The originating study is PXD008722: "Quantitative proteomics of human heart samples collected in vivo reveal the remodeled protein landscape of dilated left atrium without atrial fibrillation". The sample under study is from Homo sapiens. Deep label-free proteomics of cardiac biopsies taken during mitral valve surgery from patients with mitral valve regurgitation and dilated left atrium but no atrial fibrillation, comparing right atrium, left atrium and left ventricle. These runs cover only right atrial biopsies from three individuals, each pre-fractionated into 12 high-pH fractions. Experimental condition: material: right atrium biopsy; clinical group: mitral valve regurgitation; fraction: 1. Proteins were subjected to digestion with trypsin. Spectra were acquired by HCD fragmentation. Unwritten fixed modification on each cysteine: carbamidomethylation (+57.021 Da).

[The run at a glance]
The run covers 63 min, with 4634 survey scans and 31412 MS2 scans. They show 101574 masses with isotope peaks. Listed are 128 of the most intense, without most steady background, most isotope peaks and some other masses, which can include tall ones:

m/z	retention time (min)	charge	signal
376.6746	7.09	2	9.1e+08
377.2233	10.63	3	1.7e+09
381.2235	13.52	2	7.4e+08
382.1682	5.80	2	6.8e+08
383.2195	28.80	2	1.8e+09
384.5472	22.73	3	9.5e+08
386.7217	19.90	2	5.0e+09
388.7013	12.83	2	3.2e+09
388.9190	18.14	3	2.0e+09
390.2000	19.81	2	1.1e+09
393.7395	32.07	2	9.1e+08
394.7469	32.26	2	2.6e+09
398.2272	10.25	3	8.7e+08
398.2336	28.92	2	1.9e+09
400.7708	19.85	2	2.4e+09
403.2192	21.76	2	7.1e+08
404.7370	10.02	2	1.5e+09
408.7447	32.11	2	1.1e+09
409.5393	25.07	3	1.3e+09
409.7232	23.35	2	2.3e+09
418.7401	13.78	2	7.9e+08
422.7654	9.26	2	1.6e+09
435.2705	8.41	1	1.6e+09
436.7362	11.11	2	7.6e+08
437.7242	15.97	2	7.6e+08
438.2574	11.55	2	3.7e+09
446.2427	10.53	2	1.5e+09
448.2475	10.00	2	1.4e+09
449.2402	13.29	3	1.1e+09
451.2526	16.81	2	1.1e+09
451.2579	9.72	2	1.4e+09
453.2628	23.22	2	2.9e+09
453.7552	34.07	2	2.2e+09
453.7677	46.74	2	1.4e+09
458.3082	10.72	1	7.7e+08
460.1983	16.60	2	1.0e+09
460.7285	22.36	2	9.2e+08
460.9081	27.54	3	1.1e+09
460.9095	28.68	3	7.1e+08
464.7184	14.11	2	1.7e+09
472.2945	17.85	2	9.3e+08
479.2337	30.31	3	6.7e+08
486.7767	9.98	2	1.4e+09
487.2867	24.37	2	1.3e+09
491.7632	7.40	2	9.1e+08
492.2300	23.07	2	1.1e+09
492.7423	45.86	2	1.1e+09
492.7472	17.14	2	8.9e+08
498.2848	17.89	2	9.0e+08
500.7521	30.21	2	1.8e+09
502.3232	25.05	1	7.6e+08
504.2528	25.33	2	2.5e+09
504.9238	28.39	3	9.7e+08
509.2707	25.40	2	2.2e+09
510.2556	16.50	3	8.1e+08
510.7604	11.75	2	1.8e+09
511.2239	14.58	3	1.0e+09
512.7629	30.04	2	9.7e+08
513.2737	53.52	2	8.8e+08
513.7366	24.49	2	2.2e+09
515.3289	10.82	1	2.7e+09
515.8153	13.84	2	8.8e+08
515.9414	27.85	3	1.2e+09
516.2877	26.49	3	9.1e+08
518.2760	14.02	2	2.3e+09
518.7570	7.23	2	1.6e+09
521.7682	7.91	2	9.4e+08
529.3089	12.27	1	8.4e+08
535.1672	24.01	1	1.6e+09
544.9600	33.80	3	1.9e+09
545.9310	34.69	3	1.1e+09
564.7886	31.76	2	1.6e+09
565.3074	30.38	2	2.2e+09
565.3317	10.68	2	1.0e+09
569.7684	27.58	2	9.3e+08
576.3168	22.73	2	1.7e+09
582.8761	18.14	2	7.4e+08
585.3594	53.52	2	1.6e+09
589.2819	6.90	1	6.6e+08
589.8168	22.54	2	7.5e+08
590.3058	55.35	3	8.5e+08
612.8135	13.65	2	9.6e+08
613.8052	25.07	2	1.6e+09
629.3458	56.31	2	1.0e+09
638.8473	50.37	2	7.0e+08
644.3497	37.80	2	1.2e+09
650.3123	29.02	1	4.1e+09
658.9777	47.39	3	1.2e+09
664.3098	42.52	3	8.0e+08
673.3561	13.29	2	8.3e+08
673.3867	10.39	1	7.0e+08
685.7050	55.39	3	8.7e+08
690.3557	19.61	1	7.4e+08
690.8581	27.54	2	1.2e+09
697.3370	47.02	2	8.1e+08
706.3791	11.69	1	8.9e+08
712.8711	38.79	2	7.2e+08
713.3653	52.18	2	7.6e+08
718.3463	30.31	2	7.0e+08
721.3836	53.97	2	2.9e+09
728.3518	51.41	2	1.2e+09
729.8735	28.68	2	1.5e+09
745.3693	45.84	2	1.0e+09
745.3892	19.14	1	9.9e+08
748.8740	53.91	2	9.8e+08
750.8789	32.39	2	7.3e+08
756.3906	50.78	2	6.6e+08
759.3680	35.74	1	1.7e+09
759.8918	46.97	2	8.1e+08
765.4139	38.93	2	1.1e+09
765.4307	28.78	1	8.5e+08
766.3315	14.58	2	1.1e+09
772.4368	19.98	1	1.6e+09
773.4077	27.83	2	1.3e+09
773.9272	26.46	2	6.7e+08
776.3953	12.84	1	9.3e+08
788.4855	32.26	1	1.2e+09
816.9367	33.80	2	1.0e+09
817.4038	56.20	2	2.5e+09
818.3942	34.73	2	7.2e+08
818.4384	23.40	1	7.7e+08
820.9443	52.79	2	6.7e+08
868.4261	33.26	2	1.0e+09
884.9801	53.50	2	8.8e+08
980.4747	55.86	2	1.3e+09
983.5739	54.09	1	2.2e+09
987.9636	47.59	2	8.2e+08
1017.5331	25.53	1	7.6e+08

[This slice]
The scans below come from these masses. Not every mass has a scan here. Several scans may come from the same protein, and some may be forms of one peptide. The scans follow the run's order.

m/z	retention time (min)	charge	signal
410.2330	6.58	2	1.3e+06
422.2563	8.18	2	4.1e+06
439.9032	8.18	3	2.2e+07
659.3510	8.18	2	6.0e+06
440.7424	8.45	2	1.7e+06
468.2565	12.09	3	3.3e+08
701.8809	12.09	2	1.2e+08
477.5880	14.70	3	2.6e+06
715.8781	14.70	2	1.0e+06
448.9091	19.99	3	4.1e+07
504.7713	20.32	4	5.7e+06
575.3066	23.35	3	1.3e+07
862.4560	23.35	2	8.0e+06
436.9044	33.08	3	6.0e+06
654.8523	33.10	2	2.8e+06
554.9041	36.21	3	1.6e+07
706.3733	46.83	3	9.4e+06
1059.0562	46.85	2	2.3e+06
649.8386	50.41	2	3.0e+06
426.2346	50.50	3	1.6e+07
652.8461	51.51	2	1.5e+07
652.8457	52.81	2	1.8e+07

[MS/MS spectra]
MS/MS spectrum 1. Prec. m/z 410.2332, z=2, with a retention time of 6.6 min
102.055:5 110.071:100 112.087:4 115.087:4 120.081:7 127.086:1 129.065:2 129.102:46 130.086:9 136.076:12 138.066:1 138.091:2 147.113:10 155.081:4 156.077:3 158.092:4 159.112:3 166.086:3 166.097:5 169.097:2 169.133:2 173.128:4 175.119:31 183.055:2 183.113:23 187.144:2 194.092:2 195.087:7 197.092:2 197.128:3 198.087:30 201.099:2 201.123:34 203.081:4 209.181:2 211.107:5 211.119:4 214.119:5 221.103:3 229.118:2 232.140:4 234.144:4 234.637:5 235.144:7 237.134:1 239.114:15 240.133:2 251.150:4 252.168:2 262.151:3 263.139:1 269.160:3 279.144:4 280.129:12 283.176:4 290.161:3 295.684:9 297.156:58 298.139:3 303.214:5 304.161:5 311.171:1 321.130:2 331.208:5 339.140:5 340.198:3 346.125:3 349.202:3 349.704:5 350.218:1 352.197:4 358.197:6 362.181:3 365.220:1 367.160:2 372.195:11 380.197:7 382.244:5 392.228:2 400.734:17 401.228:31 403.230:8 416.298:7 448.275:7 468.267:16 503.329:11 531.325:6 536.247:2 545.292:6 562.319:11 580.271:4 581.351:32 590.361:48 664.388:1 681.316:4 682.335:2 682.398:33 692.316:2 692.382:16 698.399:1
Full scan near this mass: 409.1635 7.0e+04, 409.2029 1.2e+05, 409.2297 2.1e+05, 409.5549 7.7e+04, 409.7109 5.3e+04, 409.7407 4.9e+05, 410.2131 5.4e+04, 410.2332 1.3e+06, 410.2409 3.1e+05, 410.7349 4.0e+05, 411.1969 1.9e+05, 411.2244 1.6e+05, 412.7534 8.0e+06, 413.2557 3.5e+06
Fragment ions: 175.119 -> y1 +R | 232.140 -> y2 +G | 331.208 -> y3 +V | 468.267 -> y4 +H | 234.637 -> y4^2 | 581.351 -> y5 +L | 682.398 -> y6 +T | 239.114 -> b2 +HT | 352.197 -> b3 +L | 158.092 -> y1-NH3 | 664.388 -> y6-H2O | 221.103 -> b2-H2O | 211.119 -> a2 | 401.228 -> prec-H2O^2 | 350.218 -> internal LHV | 110.071 -> immonium H | 112.087 -> immonium R-NH3
Possible peptides:
#1 HTLHVGR - 0.99
From: Cdc42 effector protein 5 (CDC42EP5, Q6NZY7)

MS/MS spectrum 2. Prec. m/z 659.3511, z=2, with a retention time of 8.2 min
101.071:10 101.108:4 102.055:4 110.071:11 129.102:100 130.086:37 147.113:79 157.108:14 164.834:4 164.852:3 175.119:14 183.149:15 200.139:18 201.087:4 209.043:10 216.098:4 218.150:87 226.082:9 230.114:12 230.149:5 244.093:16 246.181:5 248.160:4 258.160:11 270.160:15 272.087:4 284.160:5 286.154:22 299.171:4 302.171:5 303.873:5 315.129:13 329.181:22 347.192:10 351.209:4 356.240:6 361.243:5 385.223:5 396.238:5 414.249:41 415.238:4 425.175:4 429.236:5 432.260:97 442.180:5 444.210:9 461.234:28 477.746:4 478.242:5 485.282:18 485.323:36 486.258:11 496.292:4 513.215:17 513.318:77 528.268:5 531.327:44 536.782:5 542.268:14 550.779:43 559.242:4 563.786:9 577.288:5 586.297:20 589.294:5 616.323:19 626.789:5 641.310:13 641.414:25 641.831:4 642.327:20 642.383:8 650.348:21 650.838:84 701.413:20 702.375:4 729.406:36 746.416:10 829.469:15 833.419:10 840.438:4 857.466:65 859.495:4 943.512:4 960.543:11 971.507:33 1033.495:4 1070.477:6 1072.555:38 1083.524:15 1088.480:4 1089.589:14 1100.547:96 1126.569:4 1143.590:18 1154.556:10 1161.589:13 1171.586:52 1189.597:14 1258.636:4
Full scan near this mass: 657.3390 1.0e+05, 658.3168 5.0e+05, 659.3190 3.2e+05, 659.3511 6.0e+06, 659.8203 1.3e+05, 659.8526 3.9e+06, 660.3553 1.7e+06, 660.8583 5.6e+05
Fragment ions: 147.113 -> y1 +K | 218.150 -> y2 +A | 347.192 -> y3 +E | 461.234 -> y4 +N | 589.294 -> y5 +Q | 702.375 -> y6 +L | 833.419 -> y7 +M | 1033.495 -> y9 +AE | 1161.589 -> y10 +K | 356.240 -> b3 +RKA | 485.282 -> b4 +E | 616.323 -> b5 +M | 729.406 -> b6 +L | 857.466 -> b7 +Q | 429.236 -> b7^2 | 971.507 -> b8 +N | 486.258 -> b8^2 | 1100.547 -> b9 +E | 550.779 -> b9^2 | 1171.586 -> b10 +A | 586.297 -> b10^2 | 129.102 -> y1-H2O | 130.086 -> y1-NH3 | 200.139 -> y2-H2O | 329.181 -> y3-H2O | 444.210 -> y4-NH3 | 1143.590 -> y10-H2O | 840.438 -> b7-NH3 | 477.746 -> b8-NH3^2 | 1083.524 -> b9-NH3 | 542.268 -> b9-NH3^2 | 1154.556 -> b10-NH3 | 577.288 -> b10-H2O^2 | 701.413 -> a6 | 829.469 -> a7 | 943.512 -> a8 | 1072.555 -> a9 | 650.348 -> prec-H2O^2 | 650.838 -> prec-NH3^2 | 201.087 -> internal AE | 216.098 -> internal NE-CO | 226.082 -> internal NE-H2O | 244.093 -> internal NE | 315.129 -> internal NEA | 101.071 -> immonium Q | 101.108 -> immonium K | 102.055 -> immonium E
Possible peptides:
#1 RKAEMLQNEAK - 0.99
From: Laminin subunit beta-1 (LAMB1, P07942)

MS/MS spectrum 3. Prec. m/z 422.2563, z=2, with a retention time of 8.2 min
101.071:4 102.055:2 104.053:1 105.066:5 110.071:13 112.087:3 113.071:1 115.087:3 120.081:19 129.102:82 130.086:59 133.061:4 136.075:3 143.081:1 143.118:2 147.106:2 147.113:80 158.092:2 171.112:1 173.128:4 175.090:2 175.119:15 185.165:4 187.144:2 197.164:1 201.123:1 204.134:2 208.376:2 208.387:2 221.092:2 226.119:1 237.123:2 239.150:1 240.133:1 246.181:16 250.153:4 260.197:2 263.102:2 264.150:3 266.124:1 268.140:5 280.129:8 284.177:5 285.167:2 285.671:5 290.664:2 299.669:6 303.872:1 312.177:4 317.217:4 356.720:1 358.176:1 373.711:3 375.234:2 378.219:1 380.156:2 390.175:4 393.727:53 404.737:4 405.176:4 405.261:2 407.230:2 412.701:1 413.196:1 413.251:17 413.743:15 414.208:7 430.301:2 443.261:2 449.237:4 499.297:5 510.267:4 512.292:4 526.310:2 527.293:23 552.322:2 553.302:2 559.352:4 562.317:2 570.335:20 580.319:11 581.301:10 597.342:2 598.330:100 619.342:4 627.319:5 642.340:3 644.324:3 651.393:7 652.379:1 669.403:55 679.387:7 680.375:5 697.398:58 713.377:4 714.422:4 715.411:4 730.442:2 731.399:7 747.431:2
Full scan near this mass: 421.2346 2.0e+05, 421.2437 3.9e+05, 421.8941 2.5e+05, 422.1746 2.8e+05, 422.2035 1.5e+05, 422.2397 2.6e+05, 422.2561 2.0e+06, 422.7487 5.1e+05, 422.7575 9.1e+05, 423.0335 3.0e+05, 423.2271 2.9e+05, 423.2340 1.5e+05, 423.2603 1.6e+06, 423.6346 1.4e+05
Fragment ions: 147.113 -> y1 +K | 246.181 -> y2 +V | 317.217 -> y3 +A | 430.301 -> y4 +L | 285.167 -> b2 +QR | 414.208 -> b3 +E | 527.293 -> b4 +L | 264.150 -> b4^2 | 598.330 -> b5 +A | 299.669 -> b5^2 | 697.398 -> b6 +V | 129.102 -> y1-H2O | 130.086 -> y1-NH3 | 268.140 -> b2-NH3 | 510.267 -> b4-NH3 | 580.319 -> b5-H2O | 581.301 -> b5-NH3 | 290.664 -> b5-H2O^2 | 679.387 -> b6-H2O | 680.375 -> b6-NH3 | 101.071 -> a1 | 499.297 -> a4 | 570.335 -> a5 | 669.403 -> a6 | 413.251 -> prec-H2O^2 | 413.743 -> prec-NH3^2 | 143.118 -> internal AV-CO | 171.112 -> internal AV | 102.055 -> immonium E | 112.087 -> immonium R-NH3
Possible peptides:
#1 QRELAVK - 0.99
From: Kinesin-like protein KIF1A (KIF1A, Q12756)

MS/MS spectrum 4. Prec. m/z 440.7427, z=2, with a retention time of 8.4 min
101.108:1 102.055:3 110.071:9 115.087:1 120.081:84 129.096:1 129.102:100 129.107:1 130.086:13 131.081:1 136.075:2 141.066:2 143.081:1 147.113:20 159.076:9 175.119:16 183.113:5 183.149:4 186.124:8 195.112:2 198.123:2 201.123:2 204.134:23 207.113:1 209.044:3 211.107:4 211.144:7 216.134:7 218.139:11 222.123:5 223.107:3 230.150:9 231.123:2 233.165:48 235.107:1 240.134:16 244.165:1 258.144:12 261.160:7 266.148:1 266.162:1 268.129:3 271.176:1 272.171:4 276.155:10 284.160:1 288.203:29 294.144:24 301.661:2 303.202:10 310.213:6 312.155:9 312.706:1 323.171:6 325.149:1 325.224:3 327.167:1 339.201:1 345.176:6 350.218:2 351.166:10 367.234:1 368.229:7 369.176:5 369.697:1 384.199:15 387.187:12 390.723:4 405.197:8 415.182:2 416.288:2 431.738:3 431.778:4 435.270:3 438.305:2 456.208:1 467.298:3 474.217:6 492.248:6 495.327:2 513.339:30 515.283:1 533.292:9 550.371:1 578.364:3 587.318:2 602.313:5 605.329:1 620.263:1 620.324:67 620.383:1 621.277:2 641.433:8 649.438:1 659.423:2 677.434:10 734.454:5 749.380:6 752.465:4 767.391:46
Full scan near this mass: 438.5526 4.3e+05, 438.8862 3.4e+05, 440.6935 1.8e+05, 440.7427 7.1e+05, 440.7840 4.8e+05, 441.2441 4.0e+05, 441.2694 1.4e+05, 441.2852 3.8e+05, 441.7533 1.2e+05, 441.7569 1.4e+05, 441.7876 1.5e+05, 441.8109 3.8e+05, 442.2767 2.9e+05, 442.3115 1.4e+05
Fragment ions: 147.113 -> y1 +K | 276.155 -> y2 +E | 405.197 -> y3 +E | 533.292 -> y4 +K | 620.324 -> y5 +S | 767.391 -> y6 +F | 384.199 -> y6^2 | 261.160 -> b2 +LF | 605.329 -> b5 +SKE | 129.102 -> y1-H2O | 130.086 -> y1-NH3 | 258.144 -> y2-H2O | 387.187 -> y3-H2O | 515.283 -> y4-H2O | 602.313 -> y5-H2O | 301.661 -> y5-H2O^2 | 749.380 -> y6-H2O | 587.318 -> b5-H2O | 233.165 -> a2 | 431.738 -> prec-H2O^2 | 198.123 -> internal SK-H2O | 207.113 -> internal FS-CO | 216.134 -> internal SK | 235.107 -> internal FS | 327.167 -> internal SKE-H2O | 345.176 -> internal SKE | 474.217 -> internal SKEE | 492.248 -> internal FSKE | 101.108 -> immonium K | 102.055 -> immonium E | 120.081 -> immonium F
Possible peptides:
#1 LFSKEEK - 0.99
From: Ubiquitin carboxyl-terminal hydrolase 8 (USP8, P40818)

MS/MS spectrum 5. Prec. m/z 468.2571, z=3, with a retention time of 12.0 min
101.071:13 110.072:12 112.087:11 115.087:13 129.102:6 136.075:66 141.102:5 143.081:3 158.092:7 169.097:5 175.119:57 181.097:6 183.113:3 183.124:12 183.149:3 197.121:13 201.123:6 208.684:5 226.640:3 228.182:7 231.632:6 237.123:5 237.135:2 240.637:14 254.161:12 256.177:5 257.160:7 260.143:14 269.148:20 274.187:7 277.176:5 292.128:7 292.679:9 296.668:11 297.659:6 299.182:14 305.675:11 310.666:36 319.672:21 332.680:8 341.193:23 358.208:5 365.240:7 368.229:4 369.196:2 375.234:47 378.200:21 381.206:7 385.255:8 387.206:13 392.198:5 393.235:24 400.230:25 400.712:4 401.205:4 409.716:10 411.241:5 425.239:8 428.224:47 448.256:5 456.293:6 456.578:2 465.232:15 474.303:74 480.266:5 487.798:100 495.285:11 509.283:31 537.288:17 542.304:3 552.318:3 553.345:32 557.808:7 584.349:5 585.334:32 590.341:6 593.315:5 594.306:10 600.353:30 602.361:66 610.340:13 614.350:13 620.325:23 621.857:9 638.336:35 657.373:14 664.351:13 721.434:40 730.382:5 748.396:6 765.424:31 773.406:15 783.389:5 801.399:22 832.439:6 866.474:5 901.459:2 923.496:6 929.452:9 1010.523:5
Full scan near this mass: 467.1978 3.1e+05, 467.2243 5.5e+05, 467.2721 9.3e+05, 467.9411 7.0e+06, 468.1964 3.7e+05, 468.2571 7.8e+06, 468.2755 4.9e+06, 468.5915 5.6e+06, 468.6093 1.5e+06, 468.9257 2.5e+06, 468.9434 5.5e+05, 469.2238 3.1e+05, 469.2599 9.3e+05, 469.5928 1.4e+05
Fragment ions: 175.119 -> y1 +R | 274.187 -> y2 +V | 375.234 -> y3 +T | 474.303 -> y4 +V | 602.361 -> y5 +Q | 765.424 -> y6 +Y | 866.474 -> y7 +T | 923.496 -> y8 +G | 1010.523 -> y9 +S | 256.177 -> b2 +RV | 393.235 -> b3 +H | 197.121 -> b3^2 | 480.266 -> b4 +S | 240.637 -> b4^2 | 537.288 -> b5 +G | 269.148 -> b5^2 | 638.336 -> b6 +T | 319.672 -> b6^2 | 801.399 -> b7 +Y | 401.205 -> b7^2 | 929.452 -> b8 +Q | 465.232 -> b8^2 | 158.092 -> y1-NH3 | 257.160 -> y2-NH3 | 358.208 -> y3-NH3 | 456.293 -> y4-H2O | 584.349 -> y5-H2O | 585.334 -> y5-NH3 | 292.679 -> y5-H2O^2 | 748.396 -> y6-NH3 | 231.632 -> b4-H2O^2 | 260.143 -> b5-H2O^2 | 620.325 -> b6-H2O | 310.666 -> b6-H2O^2 | 783.389 -> b7-H2O | 392.198 -> b7-H2O^2 | 228.182 -> a2 | 365.240 -> a3 | 610.340 -> a6 | 773.406 -> a7 | 901.459 -> a8 | 183.113 -> internal VT-H2O | 201.123 -> internal VT | 237.135 -> internal VH | 292.128 -> internal YQ | 101.071 -> immonium Q | 110.072 -> immonium H | 112.087 -> immonium R-NH3 | 136.075 -> immonium Y
Possible peptides:
#1 RVHSGTYQVTVR - 0.99
From: Myosin-binding protein C, cardiac-type (MYBPC3, Q14896)

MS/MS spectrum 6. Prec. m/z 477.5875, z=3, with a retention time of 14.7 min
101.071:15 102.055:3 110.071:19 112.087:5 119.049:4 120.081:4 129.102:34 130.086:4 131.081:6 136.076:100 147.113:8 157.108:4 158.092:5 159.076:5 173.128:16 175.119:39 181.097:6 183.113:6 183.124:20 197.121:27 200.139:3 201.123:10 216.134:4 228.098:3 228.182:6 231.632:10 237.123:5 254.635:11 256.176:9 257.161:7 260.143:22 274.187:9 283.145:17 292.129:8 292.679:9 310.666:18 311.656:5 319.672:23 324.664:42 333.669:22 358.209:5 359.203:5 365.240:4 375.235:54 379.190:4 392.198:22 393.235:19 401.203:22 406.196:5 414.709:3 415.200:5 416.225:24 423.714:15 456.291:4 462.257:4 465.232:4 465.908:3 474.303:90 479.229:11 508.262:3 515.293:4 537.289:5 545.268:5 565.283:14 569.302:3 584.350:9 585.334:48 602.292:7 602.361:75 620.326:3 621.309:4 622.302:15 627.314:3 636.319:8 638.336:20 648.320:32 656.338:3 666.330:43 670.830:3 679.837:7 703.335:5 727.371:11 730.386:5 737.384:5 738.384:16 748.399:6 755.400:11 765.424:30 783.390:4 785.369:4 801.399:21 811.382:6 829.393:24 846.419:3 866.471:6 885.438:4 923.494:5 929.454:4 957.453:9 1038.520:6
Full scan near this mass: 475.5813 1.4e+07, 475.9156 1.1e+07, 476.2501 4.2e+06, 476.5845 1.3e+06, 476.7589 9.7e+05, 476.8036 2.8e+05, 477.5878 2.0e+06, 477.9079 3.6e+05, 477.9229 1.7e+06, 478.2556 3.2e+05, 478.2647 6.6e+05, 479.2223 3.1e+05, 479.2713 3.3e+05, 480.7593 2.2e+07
Compared with scan 5, the neutral mass is about 27.99 Da heavier. Shared peaks include scan 5's y1, y2, y3, y4, y5, y6, y7 and y8. Shifted by that mass, divided by the ion's charge: scan 5's b4 to 508.262, b4^2 to 254.635, b5 to 565.283, b5^2 to 283.145, b6 to 666.330.
Fragment ions: 175.119 -> y1 +R | 274.187 -> y2 +V | 375.235 -> y3 +T | 474.303 -> y4 +V | 602.361 -> y5 +Q | 765.424 -> y6 +Y | 866.471 -> y7 +T | 923.494 -> y8 +G | 1038.520 -> y9 +S[Formyl] | 256.176 -> b2 +RV | 393.235 -> b3 +H | 197.121 -> b3^2 | 508.262 -> b4 +S[Formyl] | 254.635 -> b4^2 | 565.283 -> b5 +G | 283.145 -> b5^2 | 666.330 -> b6 +T | 333.669 -> b6^2 | 829.393 -> b7 +Y | 415.200 -> b7^2 | 957.453 -> b8 +Q | 479.229 -> b8^2 | 157.108 -> y1-H2O | 158.092 -> y1-NH3 | 257.161 -> y2-NH3 | 358.209 -> y3-NH3 | 456.291 -> y4-H2O | 584.350 -> y5-H2O | 585.334 -> y5-NH3 | 292.679 -> y5-H2O^2 | 748.399 -> y6-NH3 | 120.081 -> b2-NH3^2 | 648.320 -> b6-H2O | 324.664 -> b6-H2O^2 | 811.382 -> b7-H2O | 406.196 -> b7-H2O^2 | 228.182 -> a2 | 365.240 -> a3 | 537.289 -> a5 | 638.336 -> a6 | 801.399 -> a7 | 929.454 -> a8 | 131.081 -> internal GT-CO | 159.076 -> internal GT | 173.128 -> internal VT-CO | 183.113 -> internal VT-H2O | 201.123 -> internal VT | 292.129 -> internal YQ | 101.071 -> immonium Q | 110.071 -> immonium H | 112.087 -> immonium R-NH3 | 136.076 -> immonium Y
Possible peptides:
#1 RVHS[Formyl]GTYQVTVR - 0.90
From: Myosin-binding protein C, cardiac-type (MYBPC3, Q14896)

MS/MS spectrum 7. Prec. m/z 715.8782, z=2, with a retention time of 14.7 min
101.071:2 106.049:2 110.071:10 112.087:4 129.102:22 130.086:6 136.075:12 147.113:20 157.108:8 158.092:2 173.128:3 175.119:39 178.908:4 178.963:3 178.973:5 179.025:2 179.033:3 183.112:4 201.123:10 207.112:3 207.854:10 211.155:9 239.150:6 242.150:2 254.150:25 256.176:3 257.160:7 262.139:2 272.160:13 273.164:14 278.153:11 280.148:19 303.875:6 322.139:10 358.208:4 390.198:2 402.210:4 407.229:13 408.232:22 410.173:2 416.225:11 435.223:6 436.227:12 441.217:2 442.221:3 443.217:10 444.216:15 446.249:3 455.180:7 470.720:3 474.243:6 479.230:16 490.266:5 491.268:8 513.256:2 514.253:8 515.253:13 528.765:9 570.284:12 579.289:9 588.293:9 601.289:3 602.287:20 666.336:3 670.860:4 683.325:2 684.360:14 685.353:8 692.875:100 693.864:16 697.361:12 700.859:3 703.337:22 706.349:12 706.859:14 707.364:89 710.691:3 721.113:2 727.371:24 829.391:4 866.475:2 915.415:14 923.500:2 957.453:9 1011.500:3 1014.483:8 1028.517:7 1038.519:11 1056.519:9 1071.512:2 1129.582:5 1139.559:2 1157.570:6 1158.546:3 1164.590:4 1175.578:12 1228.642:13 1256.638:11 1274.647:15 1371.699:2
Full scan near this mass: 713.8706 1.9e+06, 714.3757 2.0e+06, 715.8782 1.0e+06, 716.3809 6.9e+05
The same neutral mass as scan 6, at another charge and at about the same time. Shared peaks include that scan's b6, b7, b8, b8^2, y1, y7, y8 and y9.
Fragment ions: 175.119 -> y1 +R | 866.475 -> y7 | 923.500 -> y8 +G | 1038.519 -> y9 +S[Formyl] | 1175.578 -> y10 +H | 588.293 -> y10^2 | 1274.647 -> y11 +V | 256.176 -> b2 +RV | 666.336 -> b6 | 829.391 -> b7 +Y | 957.453 -> b8 +Q | 479.230 -> b8^2 | 1056.519 -> b9 +V | 528.765 -> b9^2 | 1157.570 -> b10 +T | 579.289 -> b10^2 | 1256.638 -> b11 +V | 157.108 -> y1-H2O | 158.092 -> y1-NH3 | 257.160 -> y2-NH3 | 358.208 -> y3-NH3 | 1158.546 -> y10-NH3 | 239.150 -> b2-NH3 | 470.720 -> b8-NH3^2 | 1139.559 -> b10-H2O | 570.284 -> b10-H2O^2 | 1228.642 -> a11 | 707.364 -> prec-NH3^2 | 322.139 -> internal GTY | 101.071 -> immonium Q | 110.071 -> immonium H | 112.087 -> immonium R-NH3 | 136.075 -> immonium Y
Possible peptides:
#1 RVHS[Formyl]GTYQVTVR - 0.90
From: Myosin-binding protein C, cardiac-type (MYBPC3, Q14896)

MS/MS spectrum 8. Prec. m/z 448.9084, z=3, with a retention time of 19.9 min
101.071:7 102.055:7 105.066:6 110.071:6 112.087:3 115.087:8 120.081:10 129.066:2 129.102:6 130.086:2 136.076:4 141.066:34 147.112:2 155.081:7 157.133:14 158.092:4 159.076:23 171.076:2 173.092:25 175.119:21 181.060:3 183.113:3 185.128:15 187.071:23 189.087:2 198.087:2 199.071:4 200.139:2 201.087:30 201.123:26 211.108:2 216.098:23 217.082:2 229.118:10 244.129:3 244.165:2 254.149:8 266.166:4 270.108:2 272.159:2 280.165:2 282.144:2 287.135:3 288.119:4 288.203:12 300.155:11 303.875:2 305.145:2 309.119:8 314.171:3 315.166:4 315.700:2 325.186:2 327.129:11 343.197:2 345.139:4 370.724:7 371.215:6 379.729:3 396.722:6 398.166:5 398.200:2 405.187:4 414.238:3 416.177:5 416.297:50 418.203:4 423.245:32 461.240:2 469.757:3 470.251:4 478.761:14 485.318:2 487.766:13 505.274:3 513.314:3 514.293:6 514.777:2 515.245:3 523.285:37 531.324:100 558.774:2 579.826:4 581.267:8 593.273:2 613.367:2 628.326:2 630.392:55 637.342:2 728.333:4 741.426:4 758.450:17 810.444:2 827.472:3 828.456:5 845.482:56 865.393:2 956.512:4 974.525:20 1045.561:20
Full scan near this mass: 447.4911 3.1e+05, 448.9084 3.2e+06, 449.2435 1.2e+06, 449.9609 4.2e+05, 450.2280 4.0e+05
Fragment ions: 175.119 -> y1 +R | 845.482 -> y8 | 423.245 -> y8^2 | 974.525 -> y9 +E | 487.766 -> y9^2 | 1045.561 -> y10 +A | 523.285 -> y10^2 | 637.342 -> y12^2 +EV | 201.087 -> b2 +AE | 300.155 -> b3 +V | 158.092 -> y1-NH3 | 827.472 -> y8-H2O | 828.456 -> y8-NH3 | 414.238 -> y8-H2O^2 | 956.512 -> y9-H2O | 478.761 -> y9-H2O^2 | 514.777 -> y10-NH3^2 | 282.144 -> b3-H2O | 173.092 -> a2 | 272.159 -> a3 | 314.171 -> internal EAL | 102.055 -> immonium E | 112.087 -> immonium R-NH3
Possible peptides:
#1 AEVAEALTKAEGR - 0.75
From: Putative ciliary rootlet coiled-coil protein-like 2 protein (CROCCP3, Q8IVE0), if the peptide is right

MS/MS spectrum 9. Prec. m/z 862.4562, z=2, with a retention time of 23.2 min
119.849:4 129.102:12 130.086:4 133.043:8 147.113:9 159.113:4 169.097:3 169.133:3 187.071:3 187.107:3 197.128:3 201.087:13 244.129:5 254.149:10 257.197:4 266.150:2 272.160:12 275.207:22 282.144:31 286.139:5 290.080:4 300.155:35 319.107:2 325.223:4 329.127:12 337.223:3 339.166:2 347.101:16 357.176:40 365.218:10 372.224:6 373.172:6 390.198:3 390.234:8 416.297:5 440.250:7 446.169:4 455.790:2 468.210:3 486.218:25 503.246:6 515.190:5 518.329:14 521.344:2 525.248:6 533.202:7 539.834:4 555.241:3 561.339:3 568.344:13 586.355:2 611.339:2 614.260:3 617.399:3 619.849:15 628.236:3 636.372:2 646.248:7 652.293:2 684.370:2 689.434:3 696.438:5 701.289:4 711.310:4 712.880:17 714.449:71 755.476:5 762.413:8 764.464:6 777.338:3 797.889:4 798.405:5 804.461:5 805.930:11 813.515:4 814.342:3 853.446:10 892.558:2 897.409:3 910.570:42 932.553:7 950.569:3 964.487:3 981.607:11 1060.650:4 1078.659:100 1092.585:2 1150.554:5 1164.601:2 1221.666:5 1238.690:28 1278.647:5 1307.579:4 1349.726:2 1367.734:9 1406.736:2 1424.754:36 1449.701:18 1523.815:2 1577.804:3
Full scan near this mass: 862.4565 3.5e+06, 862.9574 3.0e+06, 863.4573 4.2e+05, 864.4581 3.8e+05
Fragment ions: 147.113 -> y1 +K | 275.207 -> y2 +K | 390.234 -> y3 +D | 518.329 -> y4 +K | 617.399 -> y5 +V | 714.449 -> y6 +P | 813.515 -> y7 +V | 910.570 -> y8 +P | 455.790 -> y8^2 | 981.607 -> y9 +A | 1078.659 -> y10 +P | 539.834 -> y10^2 | 1238.690 -> y11 +C | 619.849 -> y11^2 | 1367.734 -> y12 +E | 684.370 -> y12^2 | 1424.754 -> y13 +G | 712.880 -> y13^2 | 1523.815 -> y14 +V | 762.413 -> y14^2 | 805.930 -> y15^2 +S | 201.087 -> b2 +[Acetyl]-AS | 300.155 -> b3 +V | 357.176 -> b4 +G | 486.218 -> b5 +E | 646.248 -> b6 +C | 814.342 -> b8 +PA | 1449.701 -> b14 | 1577.804 -> b15 +K | 129.102 -> y1-H2O | 130.086 -> y1-NH3 | 257.197 -> y2-H2O | 372.224 -> y3-H2O | 696.438 -> y6-H2O | 892.558 -> y8-H2O | 1060.650 -> y10-H2O | 1221.666 -> y11-NH3 | 611.339 -> y11-NH3^2 | 1349.726 -> y12-H2O | 1406.736 -> y13-H2O | 282.144 -> b3-H2O | 339.166 -> b4-H2O | 468.210 -> b5-H2O | 628.236 -> b6-H2O | 272.160 -> a3 | 853.446 -> prec-H2O^2 | 159.113 -> internal SV-CO | 169.097 -> internal PA | 169.133 -> internal PV-CO | 187.071 -> internal GE | 187.107 -> internal SV | 197.128 -> internal PV | 244.129 -> internal KD | 266.150 -> internal PAP | 286.139 -> internal VGE | 290.080 -> internal EC | 325.223 -> internal PVK | 329.127 -> internal CPA | 347.101 -> internal GEC | 365.218 -> internal PAPV | 373.172 -> internal SVGE | 440.250 -> internal PVKD | 446.169 -> internal VGEC | 521.344 -> internal PVPVK | 561.339 -> internal PAPVPV | 568.344 -> internal PVKDK | 636.372 -> internal PVPVKD | 133.043 -> immonium C(cam)
Possible peptides:
#1 [Acetyl]-ASVGECPAPVPVKDKK - 0.99
From: ATP synthase F(0) complex subunit f, mitochondrial (ATP5MF, P56134)

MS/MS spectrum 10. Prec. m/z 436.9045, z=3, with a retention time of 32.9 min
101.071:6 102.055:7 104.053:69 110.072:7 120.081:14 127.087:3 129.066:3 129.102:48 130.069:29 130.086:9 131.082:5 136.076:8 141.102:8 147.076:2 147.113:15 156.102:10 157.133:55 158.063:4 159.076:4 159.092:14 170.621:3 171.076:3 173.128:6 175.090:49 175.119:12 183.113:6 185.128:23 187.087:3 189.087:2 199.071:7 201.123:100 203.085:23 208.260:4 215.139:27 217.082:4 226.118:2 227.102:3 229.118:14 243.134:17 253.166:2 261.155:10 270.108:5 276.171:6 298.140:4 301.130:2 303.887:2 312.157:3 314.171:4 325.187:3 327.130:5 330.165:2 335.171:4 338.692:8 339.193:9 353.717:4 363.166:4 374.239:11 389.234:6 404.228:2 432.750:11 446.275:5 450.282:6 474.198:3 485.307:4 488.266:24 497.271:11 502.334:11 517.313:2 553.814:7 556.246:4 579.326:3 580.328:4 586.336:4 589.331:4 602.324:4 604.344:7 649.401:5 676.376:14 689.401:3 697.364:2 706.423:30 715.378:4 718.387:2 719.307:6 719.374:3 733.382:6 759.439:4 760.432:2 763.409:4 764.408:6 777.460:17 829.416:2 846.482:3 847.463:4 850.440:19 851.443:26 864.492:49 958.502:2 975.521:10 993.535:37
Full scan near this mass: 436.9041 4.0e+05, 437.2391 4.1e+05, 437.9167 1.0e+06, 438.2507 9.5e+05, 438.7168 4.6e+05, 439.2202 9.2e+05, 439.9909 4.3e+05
Fragment ions: 147.113 -> y1 +K | 261.155 -> y2 +N | 131.082 -> y2^2 | 374.239 -> y3 +L | 502.334 -> y4 +K | 649.401 -> y5 +F | 706.423 -> y6 +G | 353.717 -> y6^2 | 777.460 -> y7 +A | 389.234 -> y7^2 | 864.492 -> y8 +S | 432.750 -> y8^2 | 993.535 -> y9 +E | 497.271 -> y9^2 | 553.814 -> y10^2 +I | 589.331 -> y11^2 +A | 203.085 -> b2 +MA | 129.102 -> y1-H2O | 130.086 -> y1-NH3 | 485.307 -> y4-NH3 | 689.401 -> y6-NH3 | 760.432 -> y7-NH3 | 846.482 -> y8-H2O | 847.463 -> y8-NH3 | 975.521 -> y9-H2O | 488.266 -> y9-H2O^2 | 580.328 -> y11-H2O^2 | 175.090 -> a2 | 101.071 -> internal AG-CO | 129.066 -> internal AG | 157.133 -> internal AI-CO | 159.076 -> internal SA | 185.128 -> internal AI | 189.087 -> internal ES-CO | 199.071 -> internal ES-H2O | 215.139 -> internal IE-CO | 217.082 -> internal ES | 243.134 -> internal IE | 276.171 -> internal FK | 312.157 -> internal IES-H2O | 314.171 -> internal AIE | 330.165 -> internal IES | 363.166 -> internal SAGF | 404.228 -> internal AGFK | 446.275 -> internal GFKL | 102.055 -> immonium E | 104.053 -> immonium M | 120.081 -> immonium F
Possible peptides:
#1 MAIESAGFKLNK - 0.99
From: Calpain-1 catalytic subunit (CAPN1, P07384)

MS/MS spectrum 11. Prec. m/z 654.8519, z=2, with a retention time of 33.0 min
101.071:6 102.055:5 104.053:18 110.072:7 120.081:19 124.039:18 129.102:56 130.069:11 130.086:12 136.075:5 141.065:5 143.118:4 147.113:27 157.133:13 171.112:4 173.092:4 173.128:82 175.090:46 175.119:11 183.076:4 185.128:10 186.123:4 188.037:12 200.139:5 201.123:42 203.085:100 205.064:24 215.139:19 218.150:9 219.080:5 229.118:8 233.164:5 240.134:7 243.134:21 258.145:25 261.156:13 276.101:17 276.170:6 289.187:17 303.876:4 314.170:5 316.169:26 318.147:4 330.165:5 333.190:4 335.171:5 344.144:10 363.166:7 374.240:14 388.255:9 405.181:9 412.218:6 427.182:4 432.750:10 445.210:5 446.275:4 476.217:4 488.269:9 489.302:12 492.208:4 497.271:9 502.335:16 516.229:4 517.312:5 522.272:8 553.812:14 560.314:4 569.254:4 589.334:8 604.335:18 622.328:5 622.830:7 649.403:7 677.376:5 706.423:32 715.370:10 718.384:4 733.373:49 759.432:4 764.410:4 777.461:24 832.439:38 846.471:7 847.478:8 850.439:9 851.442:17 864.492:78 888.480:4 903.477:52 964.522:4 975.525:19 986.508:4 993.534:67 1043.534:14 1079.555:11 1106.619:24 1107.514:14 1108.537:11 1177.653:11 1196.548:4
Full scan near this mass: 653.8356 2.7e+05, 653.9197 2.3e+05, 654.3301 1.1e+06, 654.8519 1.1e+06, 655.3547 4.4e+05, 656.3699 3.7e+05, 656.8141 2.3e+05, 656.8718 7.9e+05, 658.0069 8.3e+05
Same neutral mass as scan 10, in a different charge state and at about the same time. The peaks in common include that scan's y6, y7, y8, y8^2, y9, y9^2, y10^2 and y11^2.
Fragment ions: 147.113 -> y1 +K | 261.156 -> y2 +N | 374.240 -> y3 +L | 502.335 -> y4 +K | 649.403 -> y5 +F | 706.423 -> y6 +G | 777.461 -> y7 +A | 864.492 -> y8 +S | 432.750 -> y8^2 | 993.534 -> y9 +E | 497.271 -> y9^2 | 1106.619 -> y10 +I | 553.812 -> y10^2 | 1177.653 -> y11 +A | 589.334 -> y11^2 | 203.085 -> b2 +MA | 316.169 -> b3 +I | 445.210 -> b4 +E | 129.102 -> y1-H2O | 130.086 -> y1-NH3 | 975.525 -> y9-H2O | 488.269 -> y9-H2O^2 | 175.090 -> a2 | 157.133 -> internal AI-CO | 185.128 -> internal AI | 215.139 -> internal IE-CO | 243.134 -> internal IE | 276.170 -> internal FK | 314.170 -> internal AIE | 330.165 -> internal IES | 333.190 -> internal GFK | 363.166 -> internal SAGF | 446.275 -> internal GFKL | 102.055 -> immonium E | 104.053 -> immonium M | 120.081 -> immonium F
Possible peptides:
#1 MAIESAGFKLNK - 0.99
From: Calpain-1 catalytic subunit (CAPN1, P07384)
Further peaks fit a co-eluting peptide: SLGM[Oxidation]AVEDTVAAK (2+), giving 201.123 -> b2 | 218.150 -> y2 | 258.145 -> b3 | 289.187 -> y3 | 388.255 -> y4 | 405.181 -> b4 | 476.217 -> b5 | 489.302 -> y5 | 733.373 -> y7 | 832.439 -> y8 | 903.477 -> y9

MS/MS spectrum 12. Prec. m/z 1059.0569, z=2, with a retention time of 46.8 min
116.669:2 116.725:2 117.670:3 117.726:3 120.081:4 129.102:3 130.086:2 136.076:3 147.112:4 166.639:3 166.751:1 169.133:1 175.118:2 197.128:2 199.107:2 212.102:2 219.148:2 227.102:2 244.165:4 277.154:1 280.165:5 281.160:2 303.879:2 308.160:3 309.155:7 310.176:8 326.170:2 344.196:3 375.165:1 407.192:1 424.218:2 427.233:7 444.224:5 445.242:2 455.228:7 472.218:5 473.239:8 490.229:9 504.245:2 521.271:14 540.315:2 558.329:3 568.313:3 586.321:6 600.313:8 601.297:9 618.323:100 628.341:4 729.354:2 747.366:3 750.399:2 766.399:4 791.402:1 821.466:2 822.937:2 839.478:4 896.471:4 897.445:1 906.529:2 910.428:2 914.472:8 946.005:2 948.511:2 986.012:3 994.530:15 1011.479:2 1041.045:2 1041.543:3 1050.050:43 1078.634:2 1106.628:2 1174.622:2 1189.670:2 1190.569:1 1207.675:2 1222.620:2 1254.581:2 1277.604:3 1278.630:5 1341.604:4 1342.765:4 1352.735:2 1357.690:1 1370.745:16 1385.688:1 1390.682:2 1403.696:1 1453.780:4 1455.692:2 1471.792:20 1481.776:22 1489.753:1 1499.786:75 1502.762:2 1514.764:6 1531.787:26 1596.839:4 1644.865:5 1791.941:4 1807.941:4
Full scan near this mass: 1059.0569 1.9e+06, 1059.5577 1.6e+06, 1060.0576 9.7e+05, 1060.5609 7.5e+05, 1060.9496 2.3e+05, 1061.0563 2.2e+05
Fragment ions: 147.112 -> y1 +K | 310.176 -> y2 +Y | 424.218 -> y3 +N | 521.271 -> y4 +P | 618.323 -> y5 +P | 747.366 -> y6 +E | 910.428 -> y7 +Y | 1011.479 -> y8 +T | 1278.630 -> y11 +PGI | 1531.787 -> y13 +PR | 766.399 -> y13^2 | 1644.865 -> y14 +I | 822.937 -> y14^2 | 1791.941 -> y15 +F | 896.471 -> y15^2 | 946.005 -> y16^2 +V | 994.530 -> y17^2 +P | 227.102 -> b2 +EP | 326.170 -> b3 +V | 473.239 -> b4 +F | 586.321 -> b5 +I | 839.478 -> b7 +PR | 1106.628 -> b10 +PGI | 1207.675 -> b11 +T | 1370.745 -> b12 +Y | 1499.786 -> b13 +E | 750.399 -> b13^2 | 1596.839 -> b14 +P | 1807.941 -> b16 +PN | 986.012 -> b17^2 +Y | 129.102 -> y1-H2O | 130.086 -> y1-NH3 | 407.192 -> y3-NH3 | 504.245 -> y4-NH3 | 601.297 -> y5-NH3 | 729.354 -> y6-H2O | 1514.764 -> y13-NH3 | 308.160 -> b3-H2O | 455.228 -> b4-H2O | 568.313 -> b5-H2O | 821.466 -> b7-H2O | 1189.670 -> b11-H2O | 1352.735 -> b12-H2O | 1481.776 -> b13-H2O | 199.107 -> a2 | 445.242 -> a4 | 558.329 -> a5 | 1078.634 -> a10 | 1471.792 -> a13 | 1050.050 -> prec-H2O^2 | 169.133 -> internal PV-CO | 197.128 -> internal PV | 212.102 -> internal PN | 309.155 -> internal PPN | 344.196 -> internal PVF | 375.165 -> internal PNY | 472.218 -> internal PPNY | 120.081 -> immonium F | 136.076 -> immonium Y
Possible peptides:
#1 EPVFIPRPGITYEPPNYK - 0.99
From: Myosin-binding protein C, cardiac-type (MYBPC3, Q14896)

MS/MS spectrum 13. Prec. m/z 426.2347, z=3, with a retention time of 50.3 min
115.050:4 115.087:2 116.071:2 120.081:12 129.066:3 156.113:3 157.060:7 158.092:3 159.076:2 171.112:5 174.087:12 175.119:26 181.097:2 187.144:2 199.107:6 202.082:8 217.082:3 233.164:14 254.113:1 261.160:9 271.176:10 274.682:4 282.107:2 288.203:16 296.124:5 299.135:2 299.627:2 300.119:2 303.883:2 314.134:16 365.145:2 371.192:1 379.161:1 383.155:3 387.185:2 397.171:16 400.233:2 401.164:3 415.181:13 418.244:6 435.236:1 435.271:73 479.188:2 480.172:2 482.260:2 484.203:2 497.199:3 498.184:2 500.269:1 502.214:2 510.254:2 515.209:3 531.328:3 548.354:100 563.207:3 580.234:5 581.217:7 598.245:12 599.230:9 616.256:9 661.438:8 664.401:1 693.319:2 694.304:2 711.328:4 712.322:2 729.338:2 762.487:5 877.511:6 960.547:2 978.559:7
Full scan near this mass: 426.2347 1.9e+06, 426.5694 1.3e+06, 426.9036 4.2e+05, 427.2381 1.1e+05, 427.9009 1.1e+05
Fragment ions: 175.119 -> y1 +R | 288.203 -> y2 +I | 435.271 -> y3 +F | 548.354 -> y4 +L | 274.682 -> y4^2 | 661.438 -> y5 +I | 762.487 -> y6 +T | 877.511 -> y7 +D | 978.559 -> y8 +T | 202.082 -> b2 +NS | 299.135 -> b3 +P | 515.209 -> b5 +TD | 616.256 -> b6 +T | 729.338 -> b7 +I | 158.092 -> y1-NH3 | 271.176 -> y2-NH3 | 418.244 -> y3-NH3 | 531.328 -> y4-NH3 | 960.547 -> y8-H2O | 282.107 -> b3-NH3 | 383.155 -> b4-NH3 | 497.199 -> b5-H2O | 498.184 -> b5-NH3 | 598.245 -> b6-H2O | 599.230 -> b6-NH3 | 711.328 -> b7-H2O | 174.087 -> a2 | 171.112 -> internal PT-CO | 181.097 -> internal PT-H2O | 199.107 -> internal PT | 217.082 -> internal TD | 233.164 -> internal LF-CO | 261.160 -> internal LF | 296.124 -> internal PTD-H2O | 314.134 -> internal PTD | 401.164 -> internal SPTD | 415.181 -> internal PTDT | 120.081 -> immonium F
Possible peptides:
#1 NSPTDTILFIR - 0.99
From: Myosin-binding protein C, cardiac-type (MYBPC3, Q14896)

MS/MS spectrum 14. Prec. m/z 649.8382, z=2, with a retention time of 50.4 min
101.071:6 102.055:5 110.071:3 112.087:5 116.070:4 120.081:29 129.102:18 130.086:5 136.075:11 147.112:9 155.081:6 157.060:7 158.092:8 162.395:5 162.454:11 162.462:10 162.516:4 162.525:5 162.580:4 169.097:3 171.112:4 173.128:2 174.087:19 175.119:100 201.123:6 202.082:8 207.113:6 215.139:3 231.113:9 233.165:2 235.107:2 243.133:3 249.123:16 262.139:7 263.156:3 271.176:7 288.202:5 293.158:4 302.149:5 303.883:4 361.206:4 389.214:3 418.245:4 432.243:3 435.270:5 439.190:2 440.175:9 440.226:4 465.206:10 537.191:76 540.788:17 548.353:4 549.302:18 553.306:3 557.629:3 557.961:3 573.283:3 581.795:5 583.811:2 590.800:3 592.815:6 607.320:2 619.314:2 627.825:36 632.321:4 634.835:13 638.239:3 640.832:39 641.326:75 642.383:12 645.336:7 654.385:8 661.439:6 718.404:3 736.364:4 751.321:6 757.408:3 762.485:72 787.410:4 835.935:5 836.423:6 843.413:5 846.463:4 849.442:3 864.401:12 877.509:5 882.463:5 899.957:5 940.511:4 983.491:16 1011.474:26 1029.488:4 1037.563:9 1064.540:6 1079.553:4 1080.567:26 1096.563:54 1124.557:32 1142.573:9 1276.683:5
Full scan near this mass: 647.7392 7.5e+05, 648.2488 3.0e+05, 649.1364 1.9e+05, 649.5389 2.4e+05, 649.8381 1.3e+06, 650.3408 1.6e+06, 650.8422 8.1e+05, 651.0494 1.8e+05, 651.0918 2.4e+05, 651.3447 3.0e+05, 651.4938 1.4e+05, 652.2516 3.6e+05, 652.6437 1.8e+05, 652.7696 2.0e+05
Against scan 13, this peptide measures about 21.98 Da heavier. Recurring here: that scan's b2, y1, y2, y3, y4, y5 and y6. Moved by the same mass: that scan's b5 to 537.191, b6 to 638.239, b7 to 751.321.
Fragment ions: 175.119 -> y1 +R | 288.202 -> y2 +I | 435.270 -> y3 +F | 548.353 -> y4 +L | 661.439 -> y5 +I | 762.485 -> y6 +T | 549.302 -> y9^2 +PTD[Cation:Na] | 592.815 -> y10^2 +S | 202.082 -> b2 +NS | 537.191 -> b5 +PTD[Cation:Na] | 638.239 -> b6 +T | 751.321 -> b7 +I | 864.401 -> b8 +L | 1011.474 -> b9 +F | 1124.557 -> b10 +I | 158.092 -> y1-NH3 | 271.176 -> y2-NH3 | 418.245 -> y3-NH3 | 882.463 -> y7-NH3 | 1080.567 -> y9-NH3 | 540.788 -> y9-NH3^2 | 583.811 -> y10-H2O^2 | 174.087 -> a2 | 1096.563 -> a10 | 640.832 -> prec-H2O^2 | 641.326 -> prec-NH3^2 | 215.139 -> internal TI | 112.087 -> immonium R-NH3 | 120.081 -> immonium F
Possible peptides:
#1 NSPTDTILFIR + a sodium ion in place of a proton (+21.982 Da) (site open) - 0.90
From: Myosin-binding protein C, cardiac-type (MYBPC3, Q14896)

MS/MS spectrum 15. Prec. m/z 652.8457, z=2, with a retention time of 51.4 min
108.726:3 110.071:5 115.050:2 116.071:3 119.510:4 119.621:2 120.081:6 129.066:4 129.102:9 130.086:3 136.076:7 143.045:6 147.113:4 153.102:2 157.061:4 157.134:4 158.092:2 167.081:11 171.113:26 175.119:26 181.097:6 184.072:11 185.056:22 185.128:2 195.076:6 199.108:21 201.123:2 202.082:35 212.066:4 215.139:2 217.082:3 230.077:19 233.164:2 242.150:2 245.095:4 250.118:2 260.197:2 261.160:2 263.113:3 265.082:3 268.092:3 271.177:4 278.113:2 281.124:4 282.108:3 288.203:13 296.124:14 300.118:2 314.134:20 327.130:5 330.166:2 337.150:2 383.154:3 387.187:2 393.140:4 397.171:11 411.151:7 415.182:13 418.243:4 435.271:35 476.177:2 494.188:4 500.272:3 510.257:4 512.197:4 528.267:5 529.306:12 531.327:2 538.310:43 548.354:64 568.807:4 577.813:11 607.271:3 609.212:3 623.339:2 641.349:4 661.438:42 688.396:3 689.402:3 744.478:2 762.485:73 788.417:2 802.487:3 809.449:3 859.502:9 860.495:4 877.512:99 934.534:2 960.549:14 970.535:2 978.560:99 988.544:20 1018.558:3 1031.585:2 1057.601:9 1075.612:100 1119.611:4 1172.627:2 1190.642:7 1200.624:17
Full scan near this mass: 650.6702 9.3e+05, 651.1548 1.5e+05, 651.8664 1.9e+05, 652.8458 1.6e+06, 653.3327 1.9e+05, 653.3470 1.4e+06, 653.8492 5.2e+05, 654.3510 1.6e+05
Compared with scan 13, the neutral mass is about 27.99 Da heavier. Recurring here: that scan's y1, y2, y3, y4, y5, y6, y7 and y8. Moved by the same mass: that scan's b2 to 230.077, b3 to 327.130.
Fragment ions: 175.119 -> y1 +R | 288.203 -> y2 +I | 435.271 -> y3 +F | 548.354 -> y4 +L | 661.438 -> y5 +I | 762.485 -> y6 +T | 877.512 -> y7 +D | 978.560 -> y8 +T | 1075.612 -> y9 +P | 538.310 -> y9^2 | 1190.642 -> y10 +S[Formyl] | 230.077 -> b2 +NS[Formyl] | 327.130 -> b3 +P | 158.092 -> y1-NH3 | 271.177 -> y2-NH3 | 418.243 -> y3-NH3 | 531.327 -> y4-NH3 | 744.478 -> y6-H2O | 859.502 -> y7-H2O | 960.549 -> y8-H2O | 1057.601 -> y9-H2O | 529.306 -> y9-H2O^2 | 1172.627 -> y10-H2O | 212.066 -> b2-H2O | 411.151 -> b4-NH3 | 202.082 -> a2 | 171.113 -> internal PT-CO | 181.097 -> internal PT-H2O | 199.108 -> internal PT | 215.139 -> internal TI | 217.082 -> internal TD | 233.164 -> internal LF-CO | 261.160 -> internal LF | 296.124 -> internal S[Formyl]PT-H2O | 314.134 -> internal S[Formyl]PT | 330.166 -> internal DTI | 415.182 -> internal PTDT | 528.267 -> internal PTDTI | 641.349 -> internal PTDTIL | 120.081 -> immonium F
Possible peptides:
#1 NS[Formyl]PTDTILFIR - 0.80
#2 [Formyl]-NSPTDTILFIR - 0.10
The doubt is over which residue is modified.
From: Myosin-binding protein C, cardiac-type (MYBPC3, Q14896)

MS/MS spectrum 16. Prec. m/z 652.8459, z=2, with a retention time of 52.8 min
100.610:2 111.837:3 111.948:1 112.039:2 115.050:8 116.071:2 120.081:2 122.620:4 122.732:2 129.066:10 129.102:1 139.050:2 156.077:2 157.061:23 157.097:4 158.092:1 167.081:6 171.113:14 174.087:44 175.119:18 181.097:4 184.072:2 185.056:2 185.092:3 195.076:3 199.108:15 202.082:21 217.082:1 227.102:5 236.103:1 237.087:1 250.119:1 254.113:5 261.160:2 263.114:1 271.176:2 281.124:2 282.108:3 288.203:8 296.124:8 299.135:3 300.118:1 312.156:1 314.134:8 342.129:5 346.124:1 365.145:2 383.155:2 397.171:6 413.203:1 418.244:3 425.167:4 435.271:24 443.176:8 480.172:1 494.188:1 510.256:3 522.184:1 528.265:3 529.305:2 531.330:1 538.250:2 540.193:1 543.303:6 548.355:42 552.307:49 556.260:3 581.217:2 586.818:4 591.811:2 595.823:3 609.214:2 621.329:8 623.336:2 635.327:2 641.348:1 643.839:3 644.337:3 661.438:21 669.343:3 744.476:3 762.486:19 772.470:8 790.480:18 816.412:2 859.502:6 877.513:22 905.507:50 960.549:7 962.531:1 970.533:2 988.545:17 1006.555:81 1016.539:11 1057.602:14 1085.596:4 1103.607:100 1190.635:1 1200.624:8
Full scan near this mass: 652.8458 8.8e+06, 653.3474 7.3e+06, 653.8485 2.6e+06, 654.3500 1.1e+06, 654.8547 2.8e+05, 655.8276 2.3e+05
Relative to scan 13, the neutral mass is about 27.99 Da heavier. Shared peaks include that scan's b3, y1, y2, y3, y4, y5, y6 and y7. Moved by the same mass: that scan's y8 to 1006.555.
Fragment ions: 175.119 -> y1 +R | 288.203 -> y2 +I | 435.271 -> y3 +F | 548.355 -> y4 +L | 661.438 -> y5 +I | 762.486 -> y6 +T | 877.513 -> y7 +D | 1006.555 -> y8 +T[Formyl] | 1103.607 -> y9 +P | 552.307 -> y9^2 | 1190.635 -> y10 +S | 595.823 -> y10^2 | 202.082 -> b2 +NS | 299.135 -> b3 +P | 158.092 -> y1-NH3 | 271.176 -> y2-NH3 | 418.244 -> y3-NH3 | 531.330 -> y4-NH3 | 744.476 -> y6-H2O | 859.502 -> y7-H2O | 988.545 -> y8-H2O | 1085.596 -> y9-H2O | 543.303 -> y9-H2O^2 | 586.818 -> y10-H2O^2 | 184.072 -> b2-H2O | 185.056 -> b2-NH3 | 281.124 -> b3-H2O | 282.108 -> b3-NH3 | 174.087 -> a2 | 643.839 -> prec-H2O^2 | 644.337 -> prec-NH3^2 | 157.097 -> internal SP-CO | 167.081 -> internal SP-H2O | 185.092 -> internal SP | 199.108 -> internal PT[Formyl]-CO | 217.082 -> internal DT | 227.102 -> internal PT[Formyl] | 261.160 -> internal LF | 296.124 -> internal SPT[Formyl]-H2O | 314.134 -> internal SPT[Formyl] | 342.129 -> internal PT[Formyl]D | 346.124 -> internal T[Formyl]DT | 443.176 -> internal PT[Formyl]DT | 556.260 -> internal PT[Formyl]DTI | 669.343 -> internal PT[Formyl]DTIL | 120.081 -> immonium F
Possible peptides:
#1 NSPT[Formyl]DTILFIR - 0.70
#2 NSPTDT[Formyl]ILFIR - 0.15
The doubt is over which residue is modified.
From: Myosin-binding protein C, cardiac-type (MYBPC3, Q14896)

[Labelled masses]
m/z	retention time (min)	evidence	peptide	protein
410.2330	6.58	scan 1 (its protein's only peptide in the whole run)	HTLHVGR	CDC42EP5 (rests on one peptide)
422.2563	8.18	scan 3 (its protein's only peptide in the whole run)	QRELAVK	KIF1A (rests on one peptide)
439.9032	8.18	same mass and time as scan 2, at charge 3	RKAEMLQNEAK	LAMB1
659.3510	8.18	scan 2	RKAEMLQNEAK	LAMB1
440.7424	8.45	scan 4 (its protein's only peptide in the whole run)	LFSKEEK	USP8 (rests on one peptide)
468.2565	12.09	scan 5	RVHSGTYQVTVR	MYBPC3
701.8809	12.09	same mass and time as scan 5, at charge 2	RVHSGTYQVTVR	MYBPC3
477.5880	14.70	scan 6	RVHS[Formyl]GTYQVTVR	MYBPC3
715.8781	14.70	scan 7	RVHS[Formyl]GTYQVTVR	MYBPC3
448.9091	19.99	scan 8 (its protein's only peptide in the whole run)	AEVAEALTKAEGR (uncertain)	CROCCP3, if the peptide is right (rests on one peptide)
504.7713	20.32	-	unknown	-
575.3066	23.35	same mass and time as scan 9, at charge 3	[Acetyl]-ASVGECPAPVPVKDKK	ATP5MF
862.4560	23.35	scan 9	[Acetyl]-ASVGECPAPVPVKDKK	ATP5MF
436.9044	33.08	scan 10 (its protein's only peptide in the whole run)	MAIESAGFKLNK	CAPN1 (rests on one peptide)
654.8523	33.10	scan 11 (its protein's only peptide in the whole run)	MAIESAGFKLNK	CAPN1 (rests on one peptide)
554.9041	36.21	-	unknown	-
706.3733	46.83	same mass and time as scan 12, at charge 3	EPVFIPRPGITYEPPNYK	MYBPC3
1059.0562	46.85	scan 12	EPVFIPRPGITYEPPNYK	MYBPC3
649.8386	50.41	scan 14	NSPTDTILFIR + a sodium ion in place of a proton (+21.982 Da) (site open)	MYBPC3
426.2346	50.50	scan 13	NSPTDTILFIR	MYBPC3
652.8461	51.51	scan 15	NS[Formyl]PTDTILFIR (site uncertain)	MYBPC3
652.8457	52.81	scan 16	NSPT[Formyl]DTILFIR (site uncertain)	MYBPC3

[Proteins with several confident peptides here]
- Scans 5, 6, 7, 12, 13, 14, 15 and 16: 3 peptides of Myosin-binding protein C, cardiac-type (MYBPC3, Q14896). These scans cover residues 1023-1033, 1037-1048 and 1156-1173 of its 1274 residues.